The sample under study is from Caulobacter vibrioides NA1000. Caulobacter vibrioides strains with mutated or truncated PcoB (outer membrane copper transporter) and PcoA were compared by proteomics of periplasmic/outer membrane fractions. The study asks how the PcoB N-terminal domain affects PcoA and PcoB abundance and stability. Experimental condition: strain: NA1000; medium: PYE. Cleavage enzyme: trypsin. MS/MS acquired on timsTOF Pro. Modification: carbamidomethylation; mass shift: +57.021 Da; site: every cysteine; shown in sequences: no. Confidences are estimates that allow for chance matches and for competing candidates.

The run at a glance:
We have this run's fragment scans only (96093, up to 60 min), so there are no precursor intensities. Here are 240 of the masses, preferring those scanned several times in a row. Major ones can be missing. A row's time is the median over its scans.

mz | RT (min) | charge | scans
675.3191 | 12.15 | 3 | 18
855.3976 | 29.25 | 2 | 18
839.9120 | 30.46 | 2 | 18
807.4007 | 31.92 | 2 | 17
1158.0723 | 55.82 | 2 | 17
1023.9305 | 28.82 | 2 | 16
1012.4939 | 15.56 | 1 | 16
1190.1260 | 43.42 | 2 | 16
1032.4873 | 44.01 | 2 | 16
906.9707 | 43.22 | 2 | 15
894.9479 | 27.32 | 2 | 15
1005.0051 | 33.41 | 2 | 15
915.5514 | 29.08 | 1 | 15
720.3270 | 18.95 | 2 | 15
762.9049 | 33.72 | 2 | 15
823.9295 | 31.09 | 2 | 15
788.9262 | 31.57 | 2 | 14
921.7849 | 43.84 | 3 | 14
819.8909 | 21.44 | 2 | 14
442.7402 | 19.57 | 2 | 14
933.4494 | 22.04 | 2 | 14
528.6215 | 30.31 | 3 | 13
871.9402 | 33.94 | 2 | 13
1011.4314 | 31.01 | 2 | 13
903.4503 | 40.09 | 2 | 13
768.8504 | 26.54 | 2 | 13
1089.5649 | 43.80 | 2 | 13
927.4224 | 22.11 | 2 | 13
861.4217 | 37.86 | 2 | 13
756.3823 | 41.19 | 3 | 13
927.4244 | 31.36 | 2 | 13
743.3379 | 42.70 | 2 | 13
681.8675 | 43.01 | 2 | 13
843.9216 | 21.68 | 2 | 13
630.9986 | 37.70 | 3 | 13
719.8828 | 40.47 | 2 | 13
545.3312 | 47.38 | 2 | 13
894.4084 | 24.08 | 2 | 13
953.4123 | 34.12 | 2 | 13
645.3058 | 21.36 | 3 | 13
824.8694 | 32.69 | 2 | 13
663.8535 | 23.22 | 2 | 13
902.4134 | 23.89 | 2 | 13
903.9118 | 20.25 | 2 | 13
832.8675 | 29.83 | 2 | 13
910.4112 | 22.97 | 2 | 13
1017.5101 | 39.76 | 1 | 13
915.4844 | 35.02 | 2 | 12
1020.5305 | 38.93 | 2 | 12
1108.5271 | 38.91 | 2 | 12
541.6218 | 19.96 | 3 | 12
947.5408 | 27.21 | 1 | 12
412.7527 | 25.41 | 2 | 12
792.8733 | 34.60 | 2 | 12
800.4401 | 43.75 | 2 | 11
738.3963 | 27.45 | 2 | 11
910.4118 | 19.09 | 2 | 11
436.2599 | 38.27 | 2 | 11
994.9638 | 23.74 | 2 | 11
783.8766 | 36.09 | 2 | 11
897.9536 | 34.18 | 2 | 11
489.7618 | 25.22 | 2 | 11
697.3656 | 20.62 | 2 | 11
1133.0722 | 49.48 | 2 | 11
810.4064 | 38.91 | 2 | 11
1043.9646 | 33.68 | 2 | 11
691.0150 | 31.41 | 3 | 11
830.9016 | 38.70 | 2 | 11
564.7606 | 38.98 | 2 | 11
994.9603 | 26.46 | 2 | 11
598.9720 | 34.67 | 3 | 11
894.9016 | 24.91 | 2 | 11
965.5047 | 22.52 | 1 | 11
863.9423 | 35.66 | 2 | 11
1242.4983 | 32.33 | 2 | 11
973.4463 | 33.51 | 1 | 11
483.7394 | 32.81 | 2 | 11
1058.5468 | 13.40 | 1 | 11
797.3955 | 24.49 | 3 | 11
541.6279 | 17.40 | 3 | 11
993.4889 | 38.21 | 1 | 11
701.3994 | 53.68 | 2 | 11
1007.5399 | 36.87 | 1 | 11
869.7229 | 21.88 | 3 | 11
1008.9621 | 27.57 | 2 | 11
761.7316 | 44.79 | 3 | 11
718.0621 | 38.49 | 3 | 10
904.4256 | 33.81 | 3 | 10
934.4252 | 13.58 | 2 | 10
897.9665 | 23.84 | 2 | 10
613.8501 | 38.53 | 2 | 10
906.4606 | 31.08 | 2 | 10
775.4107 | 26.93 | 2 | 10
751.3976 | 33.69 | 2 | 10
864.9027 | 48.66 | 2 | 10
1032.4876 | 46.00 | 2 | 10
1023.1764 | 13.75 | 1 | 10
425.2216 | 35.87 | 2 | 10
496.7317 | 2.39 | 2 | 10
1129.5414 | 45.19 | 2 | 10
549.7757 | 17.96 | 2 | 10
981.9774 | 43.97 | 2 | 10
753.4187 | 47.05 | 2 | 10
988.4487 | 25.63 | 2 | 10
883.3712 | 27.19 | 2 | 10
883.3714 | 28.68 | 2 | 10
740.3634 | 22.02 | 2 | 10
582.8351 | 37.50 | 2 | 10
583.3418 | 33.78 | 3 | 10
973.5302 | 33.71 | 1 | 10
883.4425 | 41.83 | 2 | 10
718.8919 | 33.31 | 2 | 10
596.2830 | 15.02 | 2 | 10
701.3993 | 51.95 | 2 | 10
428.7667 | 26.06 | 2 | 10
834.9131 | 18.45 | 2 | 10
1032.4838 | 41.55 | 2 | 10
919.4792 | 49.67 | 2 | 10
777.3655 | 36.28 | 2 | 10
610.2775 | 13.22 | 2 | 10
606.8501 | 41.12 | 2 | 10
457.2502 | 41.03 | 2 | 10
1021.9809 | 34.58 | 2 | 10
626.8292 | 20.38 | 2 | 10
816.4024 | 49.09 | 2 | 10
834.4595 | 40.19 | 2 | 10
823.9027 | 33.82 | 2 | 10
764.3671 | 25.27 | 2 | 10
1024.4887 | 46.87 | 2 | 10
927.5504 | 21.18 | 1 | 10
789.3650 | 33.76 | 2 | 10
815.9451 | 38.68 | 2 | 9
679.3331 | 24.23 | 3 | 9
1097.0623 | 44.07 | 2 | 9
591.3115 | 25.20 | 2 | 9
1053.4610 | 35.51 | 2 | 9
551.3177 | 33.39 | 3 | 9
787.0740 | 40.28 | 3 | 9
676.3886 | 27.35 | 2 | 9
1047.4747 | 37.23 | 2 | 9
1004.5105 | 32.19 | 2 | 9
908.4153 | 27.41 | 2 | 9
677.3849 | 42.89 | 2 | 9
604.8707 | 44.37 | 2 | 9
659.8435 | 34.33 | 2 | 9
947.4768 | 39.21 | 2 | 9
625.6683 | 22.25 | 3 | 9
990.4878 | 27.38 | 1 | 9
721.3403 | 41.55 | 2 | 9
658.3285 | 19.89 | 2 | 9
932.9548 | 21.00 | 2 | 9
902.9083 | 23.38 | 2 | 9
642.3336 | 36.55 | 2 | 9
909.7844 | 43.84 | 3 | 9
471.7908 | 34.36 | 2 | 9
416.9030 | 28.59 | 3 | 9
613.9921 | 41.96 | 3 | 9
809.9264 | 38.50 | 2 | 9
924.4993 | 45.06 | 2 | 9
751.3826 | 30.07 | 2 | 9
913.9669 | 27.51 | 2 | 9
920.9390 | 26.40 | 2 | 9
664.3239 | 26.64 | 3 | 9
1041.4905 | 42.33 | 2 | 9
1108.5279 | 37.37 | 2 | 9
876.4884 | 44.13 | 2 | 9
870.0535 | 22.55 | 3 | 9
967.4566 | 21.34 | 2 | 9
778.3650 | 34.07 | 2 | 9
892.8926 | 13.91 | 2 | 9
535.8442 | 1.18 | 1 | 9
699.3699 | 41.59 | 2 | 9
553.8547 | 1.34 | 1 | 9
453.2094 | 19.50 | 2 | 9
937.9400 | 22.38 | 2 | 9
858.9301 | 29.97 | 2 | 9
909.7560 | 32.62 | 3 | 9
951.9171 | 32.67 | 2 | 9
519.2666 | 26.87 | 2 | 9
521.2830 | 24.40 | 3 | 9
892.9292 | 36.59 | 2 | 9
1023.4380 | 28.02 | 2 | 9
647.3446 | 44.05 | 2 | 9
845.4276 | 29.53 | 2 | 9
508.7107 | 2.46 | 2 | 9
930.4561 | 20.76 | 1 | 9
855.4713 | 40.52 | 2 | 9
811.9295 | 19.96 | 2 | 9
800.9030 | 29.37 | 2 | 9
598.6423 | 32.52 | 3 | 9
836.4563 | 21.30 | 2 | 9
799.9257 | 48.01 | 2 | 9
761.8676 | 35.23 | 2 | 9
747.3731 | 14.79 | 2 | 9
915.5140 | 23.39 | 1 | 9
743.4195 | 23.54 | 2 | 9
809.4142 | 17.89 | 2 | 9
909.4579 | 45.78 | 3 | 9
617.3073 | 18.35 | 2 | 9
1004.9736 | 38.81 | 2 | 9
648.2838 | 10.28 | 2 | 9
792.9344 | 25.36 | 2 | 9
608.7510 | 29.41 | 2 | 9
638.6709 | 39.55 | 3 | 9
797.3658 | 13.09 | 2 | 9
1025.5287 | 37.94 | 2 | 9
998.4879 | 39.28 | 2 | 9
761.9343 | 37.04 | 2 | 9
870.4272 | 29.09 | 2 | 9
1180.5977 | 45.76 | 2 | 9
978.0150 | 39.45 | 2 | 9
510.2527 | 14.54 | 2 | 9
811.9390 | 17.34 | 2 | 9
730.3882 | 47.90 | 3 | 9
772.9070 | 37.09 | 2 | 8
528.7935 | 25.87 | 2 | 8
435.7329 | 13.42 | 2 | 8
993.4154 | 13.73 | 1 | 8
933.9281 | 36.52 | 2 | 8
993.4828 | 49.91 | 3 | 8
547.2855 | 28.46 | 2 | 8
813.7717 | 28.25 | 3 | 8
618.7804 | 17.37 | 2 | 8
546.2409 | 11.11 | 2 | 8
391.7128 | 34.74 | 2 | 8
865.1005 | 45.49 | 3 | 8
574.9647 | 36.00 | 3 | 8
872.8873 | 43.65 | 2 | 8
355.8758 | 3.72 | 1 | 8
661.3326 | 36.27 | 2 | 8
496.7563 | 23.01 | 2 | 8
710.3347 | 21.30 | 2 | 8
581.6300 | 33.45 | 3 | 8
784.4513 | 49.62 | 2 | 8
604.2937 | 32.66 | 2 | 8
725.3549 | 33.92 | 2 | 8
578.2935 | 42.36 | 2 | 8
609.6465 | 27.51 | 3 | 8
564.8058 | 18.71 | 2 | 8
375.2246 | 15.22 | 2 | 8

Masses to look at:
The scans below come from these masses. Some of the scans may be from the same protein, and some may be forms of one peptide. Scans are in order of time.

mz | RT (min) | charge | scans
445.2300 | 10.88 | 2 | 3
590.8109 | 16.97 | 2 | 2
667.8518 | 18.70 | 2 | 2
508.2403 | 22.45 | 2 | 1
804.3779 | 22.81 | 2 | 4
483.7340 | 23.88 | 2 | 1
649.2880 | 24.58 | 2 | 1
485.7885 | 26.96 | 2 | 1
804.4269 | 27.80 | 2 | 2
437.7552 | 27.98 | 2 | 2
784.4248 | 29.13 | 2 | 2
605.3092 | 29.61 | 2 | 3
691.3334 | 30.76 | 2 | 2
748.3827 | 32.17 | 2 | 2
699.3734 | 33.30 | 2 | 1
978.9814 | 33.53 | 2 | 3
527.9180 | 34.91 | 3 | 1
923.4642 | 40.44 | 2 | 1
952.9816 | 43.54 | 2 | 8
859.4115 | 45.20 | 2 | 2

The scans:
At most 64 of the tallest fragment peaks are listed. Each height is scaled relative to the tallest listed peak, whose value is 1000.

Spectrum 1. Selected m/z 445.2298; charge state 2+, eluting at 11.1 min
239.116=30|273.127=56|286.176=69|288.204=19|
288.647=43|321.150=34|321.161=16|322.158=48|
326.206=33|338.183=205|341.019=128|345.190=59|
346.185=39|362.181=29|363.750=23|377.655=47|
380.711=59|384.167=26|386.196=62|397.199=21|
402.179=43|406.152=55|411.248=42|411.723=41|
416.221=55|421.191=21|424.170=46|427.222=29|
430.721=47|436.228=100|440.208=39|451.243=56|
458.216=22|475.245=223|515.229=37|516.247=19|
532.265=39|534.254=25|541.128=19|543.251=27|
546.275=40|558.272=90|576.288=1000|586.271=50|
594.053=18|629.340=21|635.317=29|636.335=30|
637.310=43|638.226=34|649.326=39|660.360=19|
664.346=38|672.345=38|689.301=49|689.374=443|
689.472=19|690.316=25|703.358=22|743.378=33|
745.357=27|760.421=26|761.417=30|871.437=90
Assigned peaks: y4+ at 576.288, y5+ at 689.374, y3+ at 475.245, y2+ at 338.183, p-H2O++ at 436.228, y4-H2O+ at 558.272, a3+ at 286.176, y5++ at 345.190, y6++ at 380.711, y4++ at 288.647, THY internal at 402.179, y5-NH3+ at 672.345, y6-NH3+ at 743.378, TH internal at 239.116, THY-H2O internal at 384.167, y6+ at 760.421, y3-NH3+ at 458.216, y2-NH3+ at 321.161
Ranking:
1. EAITHYR | 99%
Source protein: Pseudouridine synthase (CCNA_00485, A0A0H3C4T0)

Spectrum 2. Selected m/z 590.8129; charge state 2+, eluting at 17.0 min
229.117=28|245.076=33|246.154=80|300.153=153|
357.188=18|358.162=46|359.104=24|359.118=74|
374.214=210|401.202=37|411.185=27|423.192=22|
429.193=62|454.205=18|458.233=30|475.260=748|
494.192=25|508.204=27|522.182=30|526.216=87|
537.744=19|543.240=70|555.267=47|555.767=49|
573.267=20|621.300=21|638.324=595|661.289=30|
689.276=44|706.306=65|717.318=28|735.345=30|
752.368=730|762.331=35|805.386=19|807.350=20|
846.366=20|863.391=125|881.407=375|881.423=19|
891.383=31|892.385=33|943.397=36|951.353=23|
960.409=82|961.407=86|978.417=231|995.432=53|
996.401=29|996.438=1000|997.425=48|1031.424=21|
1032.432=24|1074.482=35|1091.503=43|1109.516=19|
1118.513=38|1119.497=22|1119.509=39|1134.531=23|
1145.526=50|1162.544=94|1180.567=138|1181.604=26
Assigned peaks: no assignments
Ranking: not identified
Seems to contain ions of: ALDENYTQAR, 2+, precursor 590.78. Ions: y2+ at 246.154, b3+ at 300.153, y3+ at 374.214, y4+ at 475.260, b5+ at 543.240, y5+ at 638.324, b6+ at 706.306, y6+ at 752.368, b7+ at 807.350, y7+ at 881.407, y8+ at 996.438, y9+ at 1109.516

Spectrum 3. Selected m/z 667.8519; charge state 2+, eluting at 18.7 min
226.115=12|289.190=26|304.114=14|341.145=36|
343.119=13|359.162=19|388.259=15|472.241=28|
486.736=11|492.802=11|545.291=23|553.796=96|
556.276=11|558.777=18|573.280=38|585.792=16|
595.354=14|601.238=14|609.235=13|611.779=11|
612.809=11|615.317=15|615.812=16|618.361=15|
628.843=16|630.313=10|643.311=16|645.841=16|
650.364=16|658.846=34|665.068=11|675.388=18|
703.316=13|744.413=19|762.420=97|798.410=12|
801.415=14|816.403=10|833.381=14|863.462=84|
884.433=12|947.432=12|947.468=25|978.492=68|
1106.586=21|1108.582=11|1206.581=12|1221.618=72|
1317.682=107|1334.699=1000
Assigned peaks: p+ at 1334.699, y8+ at 762.420, y11++ at 553.796, y9+ at 863.462, y12+ at 1221.618, y10+ at 978.492, b5+ at 573.280, p-H2O++ at 658.846, b4+ at 472.241, y3+ at 289.190, y11-NH3++ at 545.291, y11+ at 1106.586, y8-H2O+ at 744.413, y7+ at 675.388, b12-H2O++ at 585.792, y6+ at 618.361, y4+ at 388.259, DTS internal at 304.114, b8-H2O+ at 798.410, b9+ at 947.432, b8+ at 816.403
Ranking:
1. LDKDTSGVMVAAK | 99%
Source protein: Pseudouridine synthase (CCNA_00485, A0A0H3C4T0)

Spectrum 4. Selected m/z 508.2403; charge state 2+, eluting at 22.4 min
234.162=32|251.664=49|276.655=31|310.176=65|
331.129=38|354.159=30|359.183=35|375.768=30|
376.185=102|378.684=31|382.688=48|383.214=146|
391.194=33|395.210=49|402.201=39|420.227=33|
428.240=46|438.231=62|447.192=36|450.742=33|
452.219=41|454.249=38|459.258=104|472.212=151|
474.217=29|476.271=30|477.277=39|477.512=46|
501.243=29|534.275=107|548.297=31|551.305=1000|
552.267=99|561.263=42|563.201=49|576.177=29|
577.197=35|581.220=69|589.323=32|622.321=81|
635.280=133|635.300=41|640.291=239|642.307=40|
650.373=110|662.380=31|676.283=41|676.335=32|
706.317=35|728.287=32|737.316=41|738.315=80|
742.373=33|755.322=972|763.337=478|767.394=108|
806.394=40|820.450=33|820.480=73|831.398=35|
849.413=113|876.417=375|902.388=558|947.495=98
Assigned peaks: y6+ at 755.322, y7+ at 902.388, y5+ at 640.291, b3+ at 376.185, y2+ at 310.176, y3+ at 438.231, y6-H2O+ at 737.316, b6+ at 706.317, y3-H2O+ at 420.227
Ranking:
1. LFDSDQYK | 95%
Source protein: Putrescine-binding periplasmic protein (CCNA_03239, A0A0H3CBV6)

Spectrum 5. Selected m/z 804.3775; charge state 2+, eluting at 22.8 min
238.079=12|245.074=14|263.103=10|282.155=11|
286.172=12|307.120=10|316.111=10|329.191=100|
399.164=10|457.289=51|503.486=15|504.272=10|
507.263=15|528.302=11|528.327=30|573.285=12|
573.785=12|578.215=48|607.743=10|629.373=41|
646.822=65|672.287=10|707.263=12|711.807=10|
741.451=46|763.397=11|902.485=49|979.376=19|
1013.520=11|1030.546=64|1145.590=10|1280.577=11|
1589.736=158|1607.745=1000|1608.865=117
Assigned peaks: p+ at 1607.745, y3+ at 329.191, y11++ at 646.822, y9+ at 1030.546, y4+ at 457.289, y8+ at 902.485, b5+ at 578.215, y6+ at 629.373, y5+ at 528.327, b8+ at 979.376, y9-NH3++ at 507.263, y10++ isotope at 573.785, y10++ at 573.285, y9-NH3+ at 1013.520, b3+ at 316.111, y10+ at 1145.590
Ranking:
1. EGEFDQCLTAKPGR | 99%
Source protein: Uncharacterized protein (CCNA_00499, A0A0H3C4U1)

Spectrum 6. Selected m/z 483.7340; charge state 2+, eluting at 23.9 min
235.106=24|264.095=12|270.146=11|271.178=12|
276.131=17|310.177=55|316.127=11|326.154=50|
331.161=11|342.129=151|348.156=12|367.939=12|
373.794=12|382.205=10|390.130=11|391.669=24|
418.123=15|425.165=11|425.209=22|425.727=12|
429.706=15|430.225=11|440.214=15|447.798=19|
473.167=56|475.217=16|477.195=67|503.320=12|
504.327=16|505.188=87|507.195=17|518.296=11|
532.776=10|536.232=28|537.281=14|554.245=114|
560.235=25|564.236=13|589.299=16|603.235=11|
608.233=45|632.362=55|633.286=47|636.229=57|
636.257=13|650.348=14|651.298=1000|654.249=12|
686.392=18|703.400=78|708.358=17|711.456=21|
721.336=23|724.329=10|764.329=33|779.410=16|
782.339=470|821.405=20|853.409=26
Assigned peaks: y5+ at 651.298, y6+ at 782.339, PED internal at 342.129, y4+ at 554.245, MPED internal at 473.167, y2+ at 310.177, y5++ at 326.154, y5-H2O+ at 633.286, y6-H2O+ at 764.329, y4-H2O+ at 536.232, y6++ at 391.669, y3+ at 425.209, p-NH3++ at 475.217
Ranking:
1. ALMPEDYK | 99%
Source protein: Putrescine-binding periplasmic protein (CCNA_03239, A0A0H3CBV6)

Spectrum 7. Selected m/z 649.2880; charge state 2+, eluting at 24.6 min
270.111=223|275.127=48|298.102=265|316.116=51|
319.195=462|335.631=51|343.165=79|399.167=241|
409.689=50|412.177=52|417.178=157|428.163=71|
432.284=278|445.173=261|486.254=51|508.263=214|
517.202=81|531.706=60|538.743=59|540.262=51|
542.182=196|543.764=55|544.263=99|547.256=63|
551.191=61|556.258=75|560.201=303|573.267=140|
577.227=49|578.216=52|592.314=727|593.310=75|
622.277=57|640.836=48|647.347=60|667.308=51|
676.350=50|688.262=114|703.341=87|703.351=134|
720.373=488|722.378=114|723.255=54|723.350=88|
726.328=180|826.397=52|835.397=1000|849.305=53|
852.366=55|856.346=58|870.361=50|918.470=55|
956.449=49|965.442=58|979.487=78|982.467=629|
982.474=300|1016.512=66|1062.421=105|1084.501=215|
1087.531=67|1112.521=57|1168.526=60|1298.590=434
Relative to scan 5, this peptide measures about 310.18 Da lighter. Recurring here: that scan's b3+ and b5+. Shifted by that mass: that scan's y6+ to 319.195 (y3+ here), y8+ to 592.314 (y5+ here), y9+ to 720.373 (y6+ here), y10+ to 835.397 (y7+ here).
Assigned peaks: y7+ at 835.397, y5+ at 592.314, y8+ at 982.467, y6+ at 720.373, y3+ at 319.195, b5-H2O+ at 560.201, y4+ at 432.284, b3-H2O+ at 298.102, b4-H2O+ at 445.173, b6-H2O+ at 688.262, b9-H2O+ at 1062.421, y6-NH3+ at 703.341, y9++ at 556.258, y9-H2O++ at 547.256, FDQC internal at 551.191, y10+ at 1168.526, y8-NH3+ at 965.442, b5+ at 578.216, b3+ at 316.116, y7-NH3++ at 409.689
Ranking:
1. EGEFDQCLTAK | 99%
Source protein: Uncharacterized protein (CCNA_00499, A0A0H3C4U1)

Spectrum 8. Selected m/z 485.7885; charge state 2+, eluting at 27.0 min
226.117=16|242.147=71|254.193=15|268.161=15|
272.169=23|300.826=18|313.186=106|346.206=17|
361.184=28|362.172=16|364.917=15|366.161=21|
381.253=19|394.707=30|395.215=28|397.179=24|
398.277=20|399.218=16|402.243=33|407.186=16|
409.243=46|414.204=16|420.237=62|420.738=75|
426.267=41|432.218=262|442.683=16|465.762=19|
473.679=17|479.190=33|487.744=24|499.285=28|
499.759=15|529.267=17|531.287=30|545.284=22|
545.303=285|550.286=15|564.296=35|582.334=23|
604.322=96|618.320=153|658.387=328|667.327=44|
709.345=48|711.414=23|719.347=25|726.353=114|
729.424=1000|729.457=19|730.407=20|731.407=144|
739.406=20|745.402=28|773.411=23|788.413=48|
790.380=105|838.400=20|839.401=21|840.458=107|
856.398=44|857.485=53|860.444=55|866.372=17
Assigned peaks: y7+ at 729.424, y6+ at 658.387, y5+ at 545.303, y4+ at 432.218, y8-NH3+ at 840.458, b3+ at 313.186, b2+ at 242.147, y8-H2O++ at 420.237, y8+ at 857.485, b4-NH3+ at 409.243, b4+ at 426.267, y3+ at 361.184, y7-H2O+ at 711.414, a4+ at 398.277, y4-H2O+ at 414.204
Ranking:
1. LQALIAEGR | 99%
Source protein: Pseudouridine synthase (CCNA_00485, A0A0H3C4T0)

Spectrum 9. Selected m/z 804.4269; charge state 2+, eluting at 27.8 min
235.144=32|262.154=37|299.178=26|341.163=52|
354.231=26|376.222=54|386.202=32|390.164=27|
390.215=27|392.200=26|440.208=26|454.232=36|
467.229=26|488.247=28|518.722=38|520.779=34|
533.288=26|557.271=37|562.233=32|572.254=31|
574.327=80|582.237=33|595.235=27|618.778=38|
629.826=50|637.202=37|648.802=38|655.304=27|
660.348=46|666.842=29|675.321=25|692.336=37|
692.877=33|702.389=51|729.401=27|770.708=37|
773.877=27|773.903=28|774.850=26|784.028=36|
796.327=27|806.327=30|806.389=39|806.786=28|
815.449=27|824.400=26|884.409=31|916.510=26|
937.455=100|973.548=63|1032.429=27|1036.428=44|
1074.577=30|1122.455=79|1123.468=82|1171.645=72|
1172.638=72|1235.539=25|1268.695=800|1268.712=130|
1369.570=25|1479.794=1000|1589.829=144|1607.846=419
Assigned peaks: y14+ at 1479.794, y12+ at 1268.695, p+ at 1607.846, y5+ at 574.327, y11+ at 1171.645, y11+ isotope at 1172.638, y9+ at 973.548, y6+ at 702.389, b8+ at 692.336, PPTGT internal at 454.232, y10+ at 1074.577, y8+ at 916.510, b8-NH3+ at 675.321
Ranking:
1. GAPNPPTGTIQTQIGR | 99%
Source protein: Pseudouridine synthase (CCNA_00485, A0A0H3C4T0)

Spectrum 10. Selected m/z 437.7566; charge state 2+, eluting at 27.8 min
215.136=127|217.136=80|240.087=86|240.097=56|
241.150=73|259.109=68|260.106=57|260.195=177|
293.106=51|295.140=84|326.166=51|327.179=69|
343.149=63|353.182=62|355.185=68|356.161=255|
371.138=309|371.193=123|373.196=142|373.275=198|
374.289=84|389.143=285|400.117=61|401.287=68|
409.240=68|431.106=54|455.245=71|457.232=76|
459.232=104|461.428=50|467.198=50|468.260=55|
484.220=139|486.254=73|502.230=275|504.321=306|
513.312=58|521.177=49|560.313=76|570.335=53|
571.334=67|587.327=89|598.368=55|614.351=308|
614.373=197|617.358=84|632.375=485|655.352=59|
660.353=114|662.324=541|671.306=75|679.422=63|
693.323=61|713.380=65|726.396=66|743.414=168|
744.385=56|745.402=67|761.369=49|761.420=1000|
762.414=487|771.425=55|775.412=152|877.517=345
Assigned peaks: y6+ at 761.420, y5+ at 632.375, y4+ at 504.321, b4+ at 502.230, y3+ at 373.275, y2+ at 260.195, y6-H2O+ at 743.414, b4-H2O+ at 484.220, a2+ at 215.136, b3+ at 371.193, b3-H2O+ at 353.182, y6-NH3+ at 744.385
Ranking:
1. IEQMLIK | 99%
Source protein: Putrescine-binding periplasmic protein (CCNA_03239, A0A0H3CBV6)

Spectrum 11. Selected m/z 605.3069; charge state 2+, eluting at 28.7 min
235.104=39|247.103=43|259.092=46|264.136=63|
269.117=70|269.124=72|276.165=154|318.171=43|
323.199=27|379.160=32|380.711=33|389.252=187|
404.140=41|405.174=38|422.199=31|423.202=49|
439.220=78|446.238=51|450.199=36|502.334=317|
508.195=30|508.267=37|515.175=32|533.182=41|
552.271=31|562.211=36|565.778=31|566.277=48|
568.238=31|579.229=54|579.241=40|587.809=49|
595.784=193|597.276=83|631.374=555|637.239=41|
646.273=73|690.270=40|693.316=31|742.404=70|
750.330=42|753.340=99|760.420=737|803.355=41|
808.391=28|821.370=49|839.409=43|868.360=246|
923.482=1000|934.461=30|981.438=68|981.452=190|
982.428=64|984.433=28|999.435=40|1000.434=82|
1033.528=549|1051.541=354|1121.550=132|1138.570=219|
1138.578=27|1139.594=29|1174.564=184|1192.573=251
Assigned peaks: y7+ at 923.482, y6+ at 760.420, y5+ at 631.374, y8-H2O+ at 1033.528, y8+ at 1051.541, y4+ at 502.334, y3+ at 389.252, y2+ at 276.165, y9-NH3+ at 1121.550, b3-H2O+ at 269.124, y6-H2O+ at 742.404, b7+ at 821.370, EE internal at 259.092, b7-H2O+ at 803.355, b6-H2O+ at 690.270, b5+ at 579.241, b4+ at 450.199, b5-NH3+ at 562.211, y6++ at 380.711, SQY internal at 379.160, b8+ at 934.461, y9+ at 1138.578
Ranking:
1. ASQYEELITR | 99%
Source protein: Putrescine-binding periplasmic protein (CCNA_03239, A0A0H3CBV6)

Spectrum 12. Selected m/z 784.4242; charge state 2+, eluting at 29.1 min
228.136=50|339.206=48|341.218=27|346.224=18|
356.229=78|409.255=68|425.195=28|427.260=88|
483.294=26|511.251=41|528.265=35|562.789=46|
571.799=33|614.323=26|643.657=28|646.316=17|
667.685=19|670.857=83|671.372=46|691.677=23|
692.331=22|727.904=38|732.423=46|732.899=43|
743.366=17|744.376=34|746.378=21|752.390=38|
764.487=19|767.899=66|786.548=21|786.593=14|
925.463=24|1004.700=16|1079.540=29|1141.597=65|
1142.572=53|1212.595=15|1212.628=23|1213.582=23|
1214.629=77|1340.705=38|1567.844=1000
Assigned peaks: p+ at 1567.844, b4+ at 427.260, y13++ at 670.857, b3+ at 356.229, b4-H2O+ at 409.255, y11+ at 1141.597, b2+ at 228.136, b3-NH3+ at 339.206, y11-NH3++ at 562.789, y13+ at 1340.705, PTSIE internal at 528.265, y6+ at 614.323, y9-H2O+ at 925.463, y12+ at 1212.628, y7+ at 743.366
Ranking:
1. NLKAPTSIEGPDGLR | 90%
Source protein: Uncharacterized protein (CCNA_00499, A0A0H3C4U1)

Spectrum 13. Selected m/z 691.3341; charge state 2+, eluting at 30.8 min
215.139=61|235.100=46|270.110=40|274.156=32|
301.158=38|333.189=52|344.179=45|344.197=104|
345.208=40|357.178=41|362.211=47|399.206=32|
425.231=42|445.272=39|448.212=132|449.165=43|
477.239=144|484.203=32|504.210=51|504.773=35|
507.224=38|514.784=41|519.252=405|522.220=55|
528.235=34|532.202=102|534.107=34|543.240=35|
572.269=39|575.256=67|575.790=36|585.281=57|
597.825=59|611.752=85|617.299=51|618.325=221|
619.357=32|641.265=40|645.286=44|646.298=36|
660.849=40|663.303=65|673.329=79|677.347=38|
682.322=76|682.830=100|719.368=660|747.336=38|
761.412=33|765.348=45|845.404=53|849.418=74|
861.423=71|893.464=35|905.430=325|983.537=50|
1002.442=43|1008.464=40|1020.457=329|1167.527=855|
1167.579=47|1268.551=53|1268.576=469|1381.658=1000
Assigned peaks: p+ at 1381.658, y11+ at 1167.527, y7+ at 719.368, y12+ at 1268.576, y5+ at 519.252, y10+ at 1020.457, y9+ at 905.430, y6+ at 618.325, b4+ at 477.239, y4+ at 448.212, b3-H2O+ at 344.197, p-NH3++ at 682.830, p-H2O++ at 682.322, y11-H2O++ at 575.256, b6+ at 663.303, b2+ at 215.139, b8-H2O+ at 845.404, y3+ at 333.189, b3+ at 362.211, b6-H2O+ at 645.286, FDGE internal at 449.165, y10-H2O+ at 1002.442, VADA internal at 357.178
Ranking:
1. LTFDGETVADASR | 99%
Source protein: Pseudouridine synthase (CCNA_00485, A0A0H3C4T0)

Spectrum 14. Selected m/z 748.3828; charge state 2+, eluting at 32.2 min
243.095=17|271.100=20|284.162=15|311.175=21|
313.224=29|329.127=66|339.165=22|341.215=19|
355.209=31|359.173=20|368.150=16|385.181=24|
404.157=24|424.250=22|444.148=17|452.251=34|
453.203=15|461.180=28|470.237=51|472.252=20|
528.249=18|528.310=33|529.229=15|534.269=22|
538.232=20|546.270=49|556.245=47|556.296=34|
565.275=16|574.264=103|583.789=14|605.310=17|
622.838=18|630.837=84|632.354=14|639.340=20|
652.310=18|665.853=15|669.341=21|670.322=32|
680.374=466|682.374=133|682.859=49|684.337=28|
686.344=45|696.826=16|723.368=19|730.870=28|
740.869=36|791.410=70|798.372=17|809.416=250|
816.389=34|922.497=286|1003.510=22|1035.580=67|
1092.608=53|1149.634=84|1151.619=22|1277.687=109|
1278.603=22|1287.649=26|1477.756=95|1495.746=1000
Assigned peaks: p+ at 1495.746, y6+ at 680.374, y8+ at 922.497, y7+ at 809.416, y12+ at 1277.687, b6+ at 574.264, y12-NH3++ at 630.837, y11+ at 1149.634, y7-H2O+ at 791.410, y9+ at 1035.580, b3-H2O+ at 329.127, y10+ at 1092.608, y4+ at 470.237, a6+ at 546.270, y13++ at 682.859, b6-H2O+ at 556.245, b8+ at 816.389, b7-NH3+ at 670.322, y3+ at 355.209, b5+ at 461.180, b4+ at 404.157, b12+ at 1278.603, PLDHA internal at 534.269, b7-H2O+ at 669.341, y12++ at 639.340, GGLL internal at 341.215, b5-NH3+ at 444.148, b8-H2O+ at 798.372, y4-NH3+ at 453.203
Ranking:
1. MSQGGLLEPLDHAK | 99%
Source protein: Putrescine-binding periplasmic protein (CCNA_03239, A0A0H3CBV6)

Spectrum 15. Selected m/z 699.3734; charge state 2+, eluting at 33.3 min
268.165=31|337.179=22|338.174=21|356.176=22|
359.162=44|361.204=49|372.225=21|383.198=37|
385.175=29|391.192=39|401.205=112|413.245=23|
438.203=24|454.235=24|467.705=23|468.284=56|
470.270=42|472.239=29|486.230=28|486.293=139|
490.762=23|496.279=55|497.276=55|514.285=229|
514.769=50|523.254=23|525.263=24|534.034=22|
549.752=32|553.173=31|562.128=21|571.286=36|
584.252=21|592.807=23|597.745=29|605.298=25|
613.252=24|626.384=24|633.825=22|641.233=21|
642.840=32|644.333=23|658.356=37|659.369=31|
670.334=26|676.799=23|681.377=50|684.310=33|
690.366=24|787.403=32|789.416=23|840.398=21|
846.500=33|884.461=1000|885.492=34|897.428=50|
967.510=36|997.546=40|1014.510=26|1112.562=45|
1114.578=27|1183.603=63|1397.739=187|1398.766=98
Assigned peaks: y8+ at 884.461, b5+ at 514.285, p+ at 1397.739, a5+ at 486.293, b4+ at 401.205, y11+ at 1183.603, b5-H2O+ at 496.279, y10+ at 1112.562, y9+ at 997.546, b4-H2O+ at 383.198, y6+ at 658.356, b9+ at 967.510, y7+ at 787.403, y12++ at 642.840, b3-H2O+ at 268.165, PENLA internal at 525.263, p-H2O++ at 690.366, y9-NH3++ at 490.762, y12-H2O++ at 633.825
Ranking:
1. LTADLPENLAGQR | 99%
Source protein: Pseudouridine synthase (CCNA_00485, A0A0H3C4T0)

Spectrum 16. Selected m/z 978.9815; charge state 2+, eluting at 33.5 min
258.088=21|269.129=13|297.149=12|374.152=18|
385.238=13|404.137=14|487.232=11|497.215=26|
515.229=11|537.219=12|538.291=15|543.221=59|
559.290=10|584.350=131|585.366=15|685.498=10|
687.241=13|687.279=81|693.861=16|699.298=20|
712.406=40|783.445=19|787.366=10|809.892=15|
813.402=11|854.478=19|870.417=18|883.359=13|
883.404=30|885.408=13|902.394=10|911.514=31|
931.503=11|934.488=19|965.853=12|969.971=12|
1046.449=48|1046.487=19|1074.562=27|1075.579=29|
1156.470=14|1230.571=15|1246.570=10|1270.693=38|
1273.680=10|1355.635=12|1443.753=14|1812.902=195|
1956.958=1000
Assigned peaks: p+ at 1956.958, y18+ at 1812.902, y6+ at 584.350, b7+ at 687.279, PCLGD internal at 543.221, b10+ at 1046.449, y7+ at 712.406, y13+ at 1270.693, y10+ at 911.514, b9+ at 883.404, y11+ at 1074.562, b5-H2O+ at 497.215, y9+ at 854.478, y8+ at 783.445, p-H2O++ at 969.971, a5+ at 487.232, b5+ at 515.229, PVYGAA internal at 559.290
Ranking:
1. GSPCLGDPVYGAAQPAAAVR | 90%
Source protein: Pseudouridine synthase (CCNA_00485, A0A0H3C4T0)

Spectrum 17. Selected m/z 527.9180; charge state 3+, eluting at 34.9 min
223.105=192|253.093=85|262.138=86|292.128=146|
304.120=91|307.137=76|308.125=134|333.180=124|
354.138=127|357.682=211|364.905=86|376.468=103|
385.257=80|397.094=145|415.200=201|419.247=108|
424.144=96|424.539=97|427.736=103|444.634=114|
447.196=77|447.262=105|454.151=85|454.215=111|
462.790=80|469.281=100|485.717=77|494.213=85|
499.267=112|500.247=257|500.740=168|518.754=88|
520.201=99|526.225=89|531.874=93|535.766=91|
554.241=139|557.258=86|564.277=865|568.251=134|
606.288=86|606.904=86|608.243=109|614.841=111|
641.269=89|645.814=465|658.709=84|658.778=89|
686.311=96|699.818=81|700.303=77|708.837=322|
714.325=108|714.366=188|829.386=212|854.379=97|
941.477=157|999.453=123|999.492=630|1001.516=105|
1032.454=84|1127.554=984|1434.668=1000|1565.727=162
Assigned peaks: y14+ at 1434.668, y11+ at 1127.554, y11++ at 564.277, y9+ at 999.492, y12++ at 645.814, y14-H2O++ at 708.837, y9++ at 500.247, y7+ at 829.386, y6++ at 357.682, y7++ at 415.200, y6+ at 714.366, b3+ at 292.128, GSY internal at 308.125, y3+ at 333.180, y10++ at 535.766, y2+ at 262.138, DH internal at 253.093, b5-H2O+ at 494.213
Ranking:
1. FGSYGAGIDHMLADK | 99%
Source protein: Uncharacterized protein (CCNA_00499, A0A0H3C4U1)

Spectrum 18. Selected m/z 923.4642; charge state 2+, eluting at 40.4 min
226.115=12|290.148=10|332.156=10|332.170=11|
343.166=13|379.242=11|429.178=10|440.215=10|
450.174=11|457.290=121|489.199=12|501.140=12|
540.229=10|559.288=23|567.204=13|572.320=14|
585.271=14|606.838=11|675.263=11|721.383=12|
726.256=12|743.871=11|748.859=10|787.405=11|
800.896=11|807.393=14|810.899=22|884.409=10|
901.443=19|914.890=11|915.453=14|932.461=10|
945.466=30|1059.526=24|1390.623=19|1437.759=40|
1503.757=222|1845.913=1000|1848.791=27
Assigned peaks: p+ at 1845.913, y13+ at 1503.757, y4+ at 457.290, y8+ at 945.466, y9+ at 1059.526, PSFLN internal at 559.288, b8+ at 901.443, y5+ at 572.320, b3+ at 343.166, PEFD internal at 489.199, y13-NH3++ at 743.871, b7+ at 787.405, y14-H2O++ at 800.896, b4+ at 440.215, b8-NH3+ at 884.409
Ranking:
1. NIDPSFLNPEFDPGRK | 90%
Source protein: Putrescine-binding periplasmic protein (CCNA_03239, A0A0H3CBV6)

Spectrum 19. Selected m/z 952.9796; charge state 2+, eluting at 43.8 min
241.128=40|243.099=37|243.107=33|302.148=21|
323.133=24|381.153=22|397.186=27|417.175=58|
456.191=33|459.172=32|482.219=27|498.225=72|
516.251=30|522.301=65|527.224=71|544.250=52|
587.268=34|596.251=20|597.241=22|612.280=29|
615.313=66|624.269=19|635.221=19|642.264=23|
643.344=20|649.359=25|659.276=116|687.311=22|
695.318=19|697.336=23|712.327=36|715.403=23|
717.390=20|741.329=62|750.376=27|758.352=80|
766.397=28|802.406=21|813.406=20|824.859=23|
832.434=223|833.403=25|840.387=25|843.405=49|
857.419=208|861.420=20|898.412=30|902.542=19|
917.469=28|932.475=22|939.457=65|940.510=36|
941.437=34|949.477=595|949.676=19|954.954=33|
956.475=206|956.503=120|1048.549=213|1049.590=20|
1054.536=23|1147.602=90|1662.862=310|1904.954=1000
Assigned peaks: p+ at 1904.954, y8+ at 949.477, y15+ at 1662.862, y9+ at 1048.549, b9+ at 857.419, b10+ at 956.475, b7+ at 659.276, y10+ at 1147.602, b8+ at 758.352, b6-NH3+ at 527.224, PGFDVV internal at 615.313, y4+ at 522.301, b10-NH3+ at 939.457, b8-NH3+ at 741.329, PGFD internal at 417.175, b6+ at 544.250, b3+ at 243.107, PGFDV internal at 516.251, y17++ at 917.469, b5+ at 397.186, b9-NH3+ at 840.387, b4-NH3+ at 323.133, b7-NH3+ at 642.264, PGF internal at 302.148
Ranking:
1. AGNPGFDVVVPSNEFVTR | 99%
Source protein: Putrescine-binding periplasmic protein (CCNA_03239, A0A0H3CBV6)

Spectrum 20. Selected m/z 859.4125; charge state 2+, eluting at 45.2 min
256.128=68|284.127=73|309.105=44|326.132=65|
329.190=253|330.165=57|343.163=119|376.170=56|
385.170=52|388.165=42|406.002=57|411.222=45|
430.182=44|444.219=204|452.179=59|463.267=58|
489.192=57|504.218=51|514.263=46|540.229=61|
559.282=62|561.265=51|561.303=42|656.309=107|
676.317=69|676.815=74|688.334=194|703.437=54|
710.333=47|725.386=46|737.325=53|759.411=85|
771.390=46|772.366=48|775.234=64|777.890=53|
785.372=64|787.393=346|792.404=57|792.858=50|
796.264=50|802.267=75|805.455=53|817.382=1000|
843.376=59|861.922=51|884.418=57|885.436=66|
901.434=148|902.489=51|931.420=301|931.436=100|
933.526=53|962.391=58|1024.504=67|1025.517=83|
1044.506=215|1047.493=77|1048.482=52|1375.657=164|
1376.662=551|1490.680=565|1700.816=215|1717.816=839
Relative to scan 18, this peptide measures about 128.10 Da lighter. Shared peaks include scan 18's b3+, b7+ and b8+. Moved by the same mass: scan 18's y4+ to 329.190 (y3+ here), y5+ to 444.219 (y4+ here), y8+ to 817.382 (y7+ here), y9+ to 931.420 (y8+ here), y13+ to 1375.657 (y12+ here).
Assigned peaks: y7+ at 817.382, p+ at 1717.816, y13+ at 1490.680, b7+ at 787.393, y8+ at 931.420, y3+ at 329.190, y9+ at 1044.506, y4+ at 444.219, y12++ at 688.334, y12+ at 1375.657, b8+ at 901.434, b3+ at 343.163, b6-H2O+ at 656.309, b3-NH3+ at 326.132, PSFLN internal at 559.282, PEFD internal at 489.192, b8-NH3+ at 884.418, y13-NH3++ at 737.325
Ranking:
1. NIDPSFLNPEFDPGR | 99%
Source protein: Putrescine-binding periplasmic protein (CCNA_03239, A0A0H3CBV6)

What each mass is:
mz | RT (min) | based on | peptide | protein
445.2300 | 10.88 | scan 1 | EAITHYR | Pseudouridine synthase (A0A0H3C4T0)
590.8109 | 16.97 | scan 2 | unassigned | -
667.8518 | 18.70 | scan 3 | LDKDTSGVMVAAK | Pseudouridine synthase (A0A0H3C4T0)
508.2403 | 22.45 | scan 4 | LFDSDQYK | Putrescine-binding periplasmic protein (A0A0H3CBV6)
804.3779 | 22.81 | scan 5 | EGEFDQCLTAKPGR | Uncharacterized protein (A0A0H3C4U1)
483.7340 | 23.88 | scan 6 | ALMPEDYK | Putrescine-binding periplasmic protein (A0A0H3CBV6)
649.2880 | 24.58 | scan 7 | EGEFDQCLTAK | Uncharacterized protein (A0A0H3C4U1)
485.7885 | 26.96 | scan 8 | LQALIAEGR | Pseudouridine synthase (A0A0H3C4T0)
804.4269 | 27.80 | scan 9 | GAPNPPTGTIQTQIGR | Pseudouridine synthase (A0A0H3C4T0)
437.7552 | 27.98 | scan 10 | IEQMLIK | Putrescine-binding periplasmic protein (A0A0H3CBV6)
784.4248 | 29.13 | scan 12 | NLKAPTSIEGPDGLR | Uncharacterized protein (A0A0H3C4U1)
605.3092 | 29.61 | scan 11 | ASQYEELITR | Putrescine-binding periplasmic protein (A0A0H3CBV6)
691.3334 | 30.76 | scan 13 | LTFDGETVADASR | Pseudouridine synthase (A0A0H3C4T0)
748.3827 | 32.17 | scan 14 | MSQGGLLEPLDHAK | Putrescine-binding periplasmic protein (A0A0H3CBV6)
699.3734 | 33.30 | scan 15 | LTADLPENLAGQR | Pseudouridine synthase (A0A0H3C4T0)
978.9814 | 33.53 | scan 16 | GSPCLGDPVYGAAQPAAAVR | Pseudouridine synthase (A0A0H3C4T0)
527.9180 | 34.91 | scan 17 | FGSYGAGIDHMLADK | Uncharacterized protein (A0A0H3C4U1)
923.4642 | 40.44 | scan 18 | NIDPSFLNPEFDPGRK | Putrescine-binding periplasmic protein (A0A0H3CBV6)
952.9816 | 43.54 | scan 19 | AGNPGFDVVVPSNEFVTR | Putrescine-binding periplasmic protein (A0A0H3CBV6)
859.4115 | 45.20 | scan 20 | NIDPSFLNPEFDPGR | Putrescine-binding periplasmic protein (A0A0H3CBV6)

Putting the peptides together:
- Scans 1, 3, 8, 9, 13, 15 and 16: 7 peptides of Pseudouridine synthase (CCNA_00485, A0A0H3C4T0). These scans cover residues 27-39, 56-77, 161-173, 200-215, 232-238 and 274-293 of its 342 residues.
- Scans 4, 6, 10, 11, 14, 18, 19 and 20: 8 peptides of Putrescine-binding periplasmic protein (CCNA_03239, A0A0H3CBV6). These scans cover residues 92-123, 129-144, 173-180, 215-221, 322-329 and 355-364 of its 368 residues.
- Scans 5, 7, 12 and 17: 4 peptides of Uncharacterized protein (CCNA_00499, A0A0H3C4U1). These scans cover residues 34-48, 70-83 and 100-114 of its 121 residues.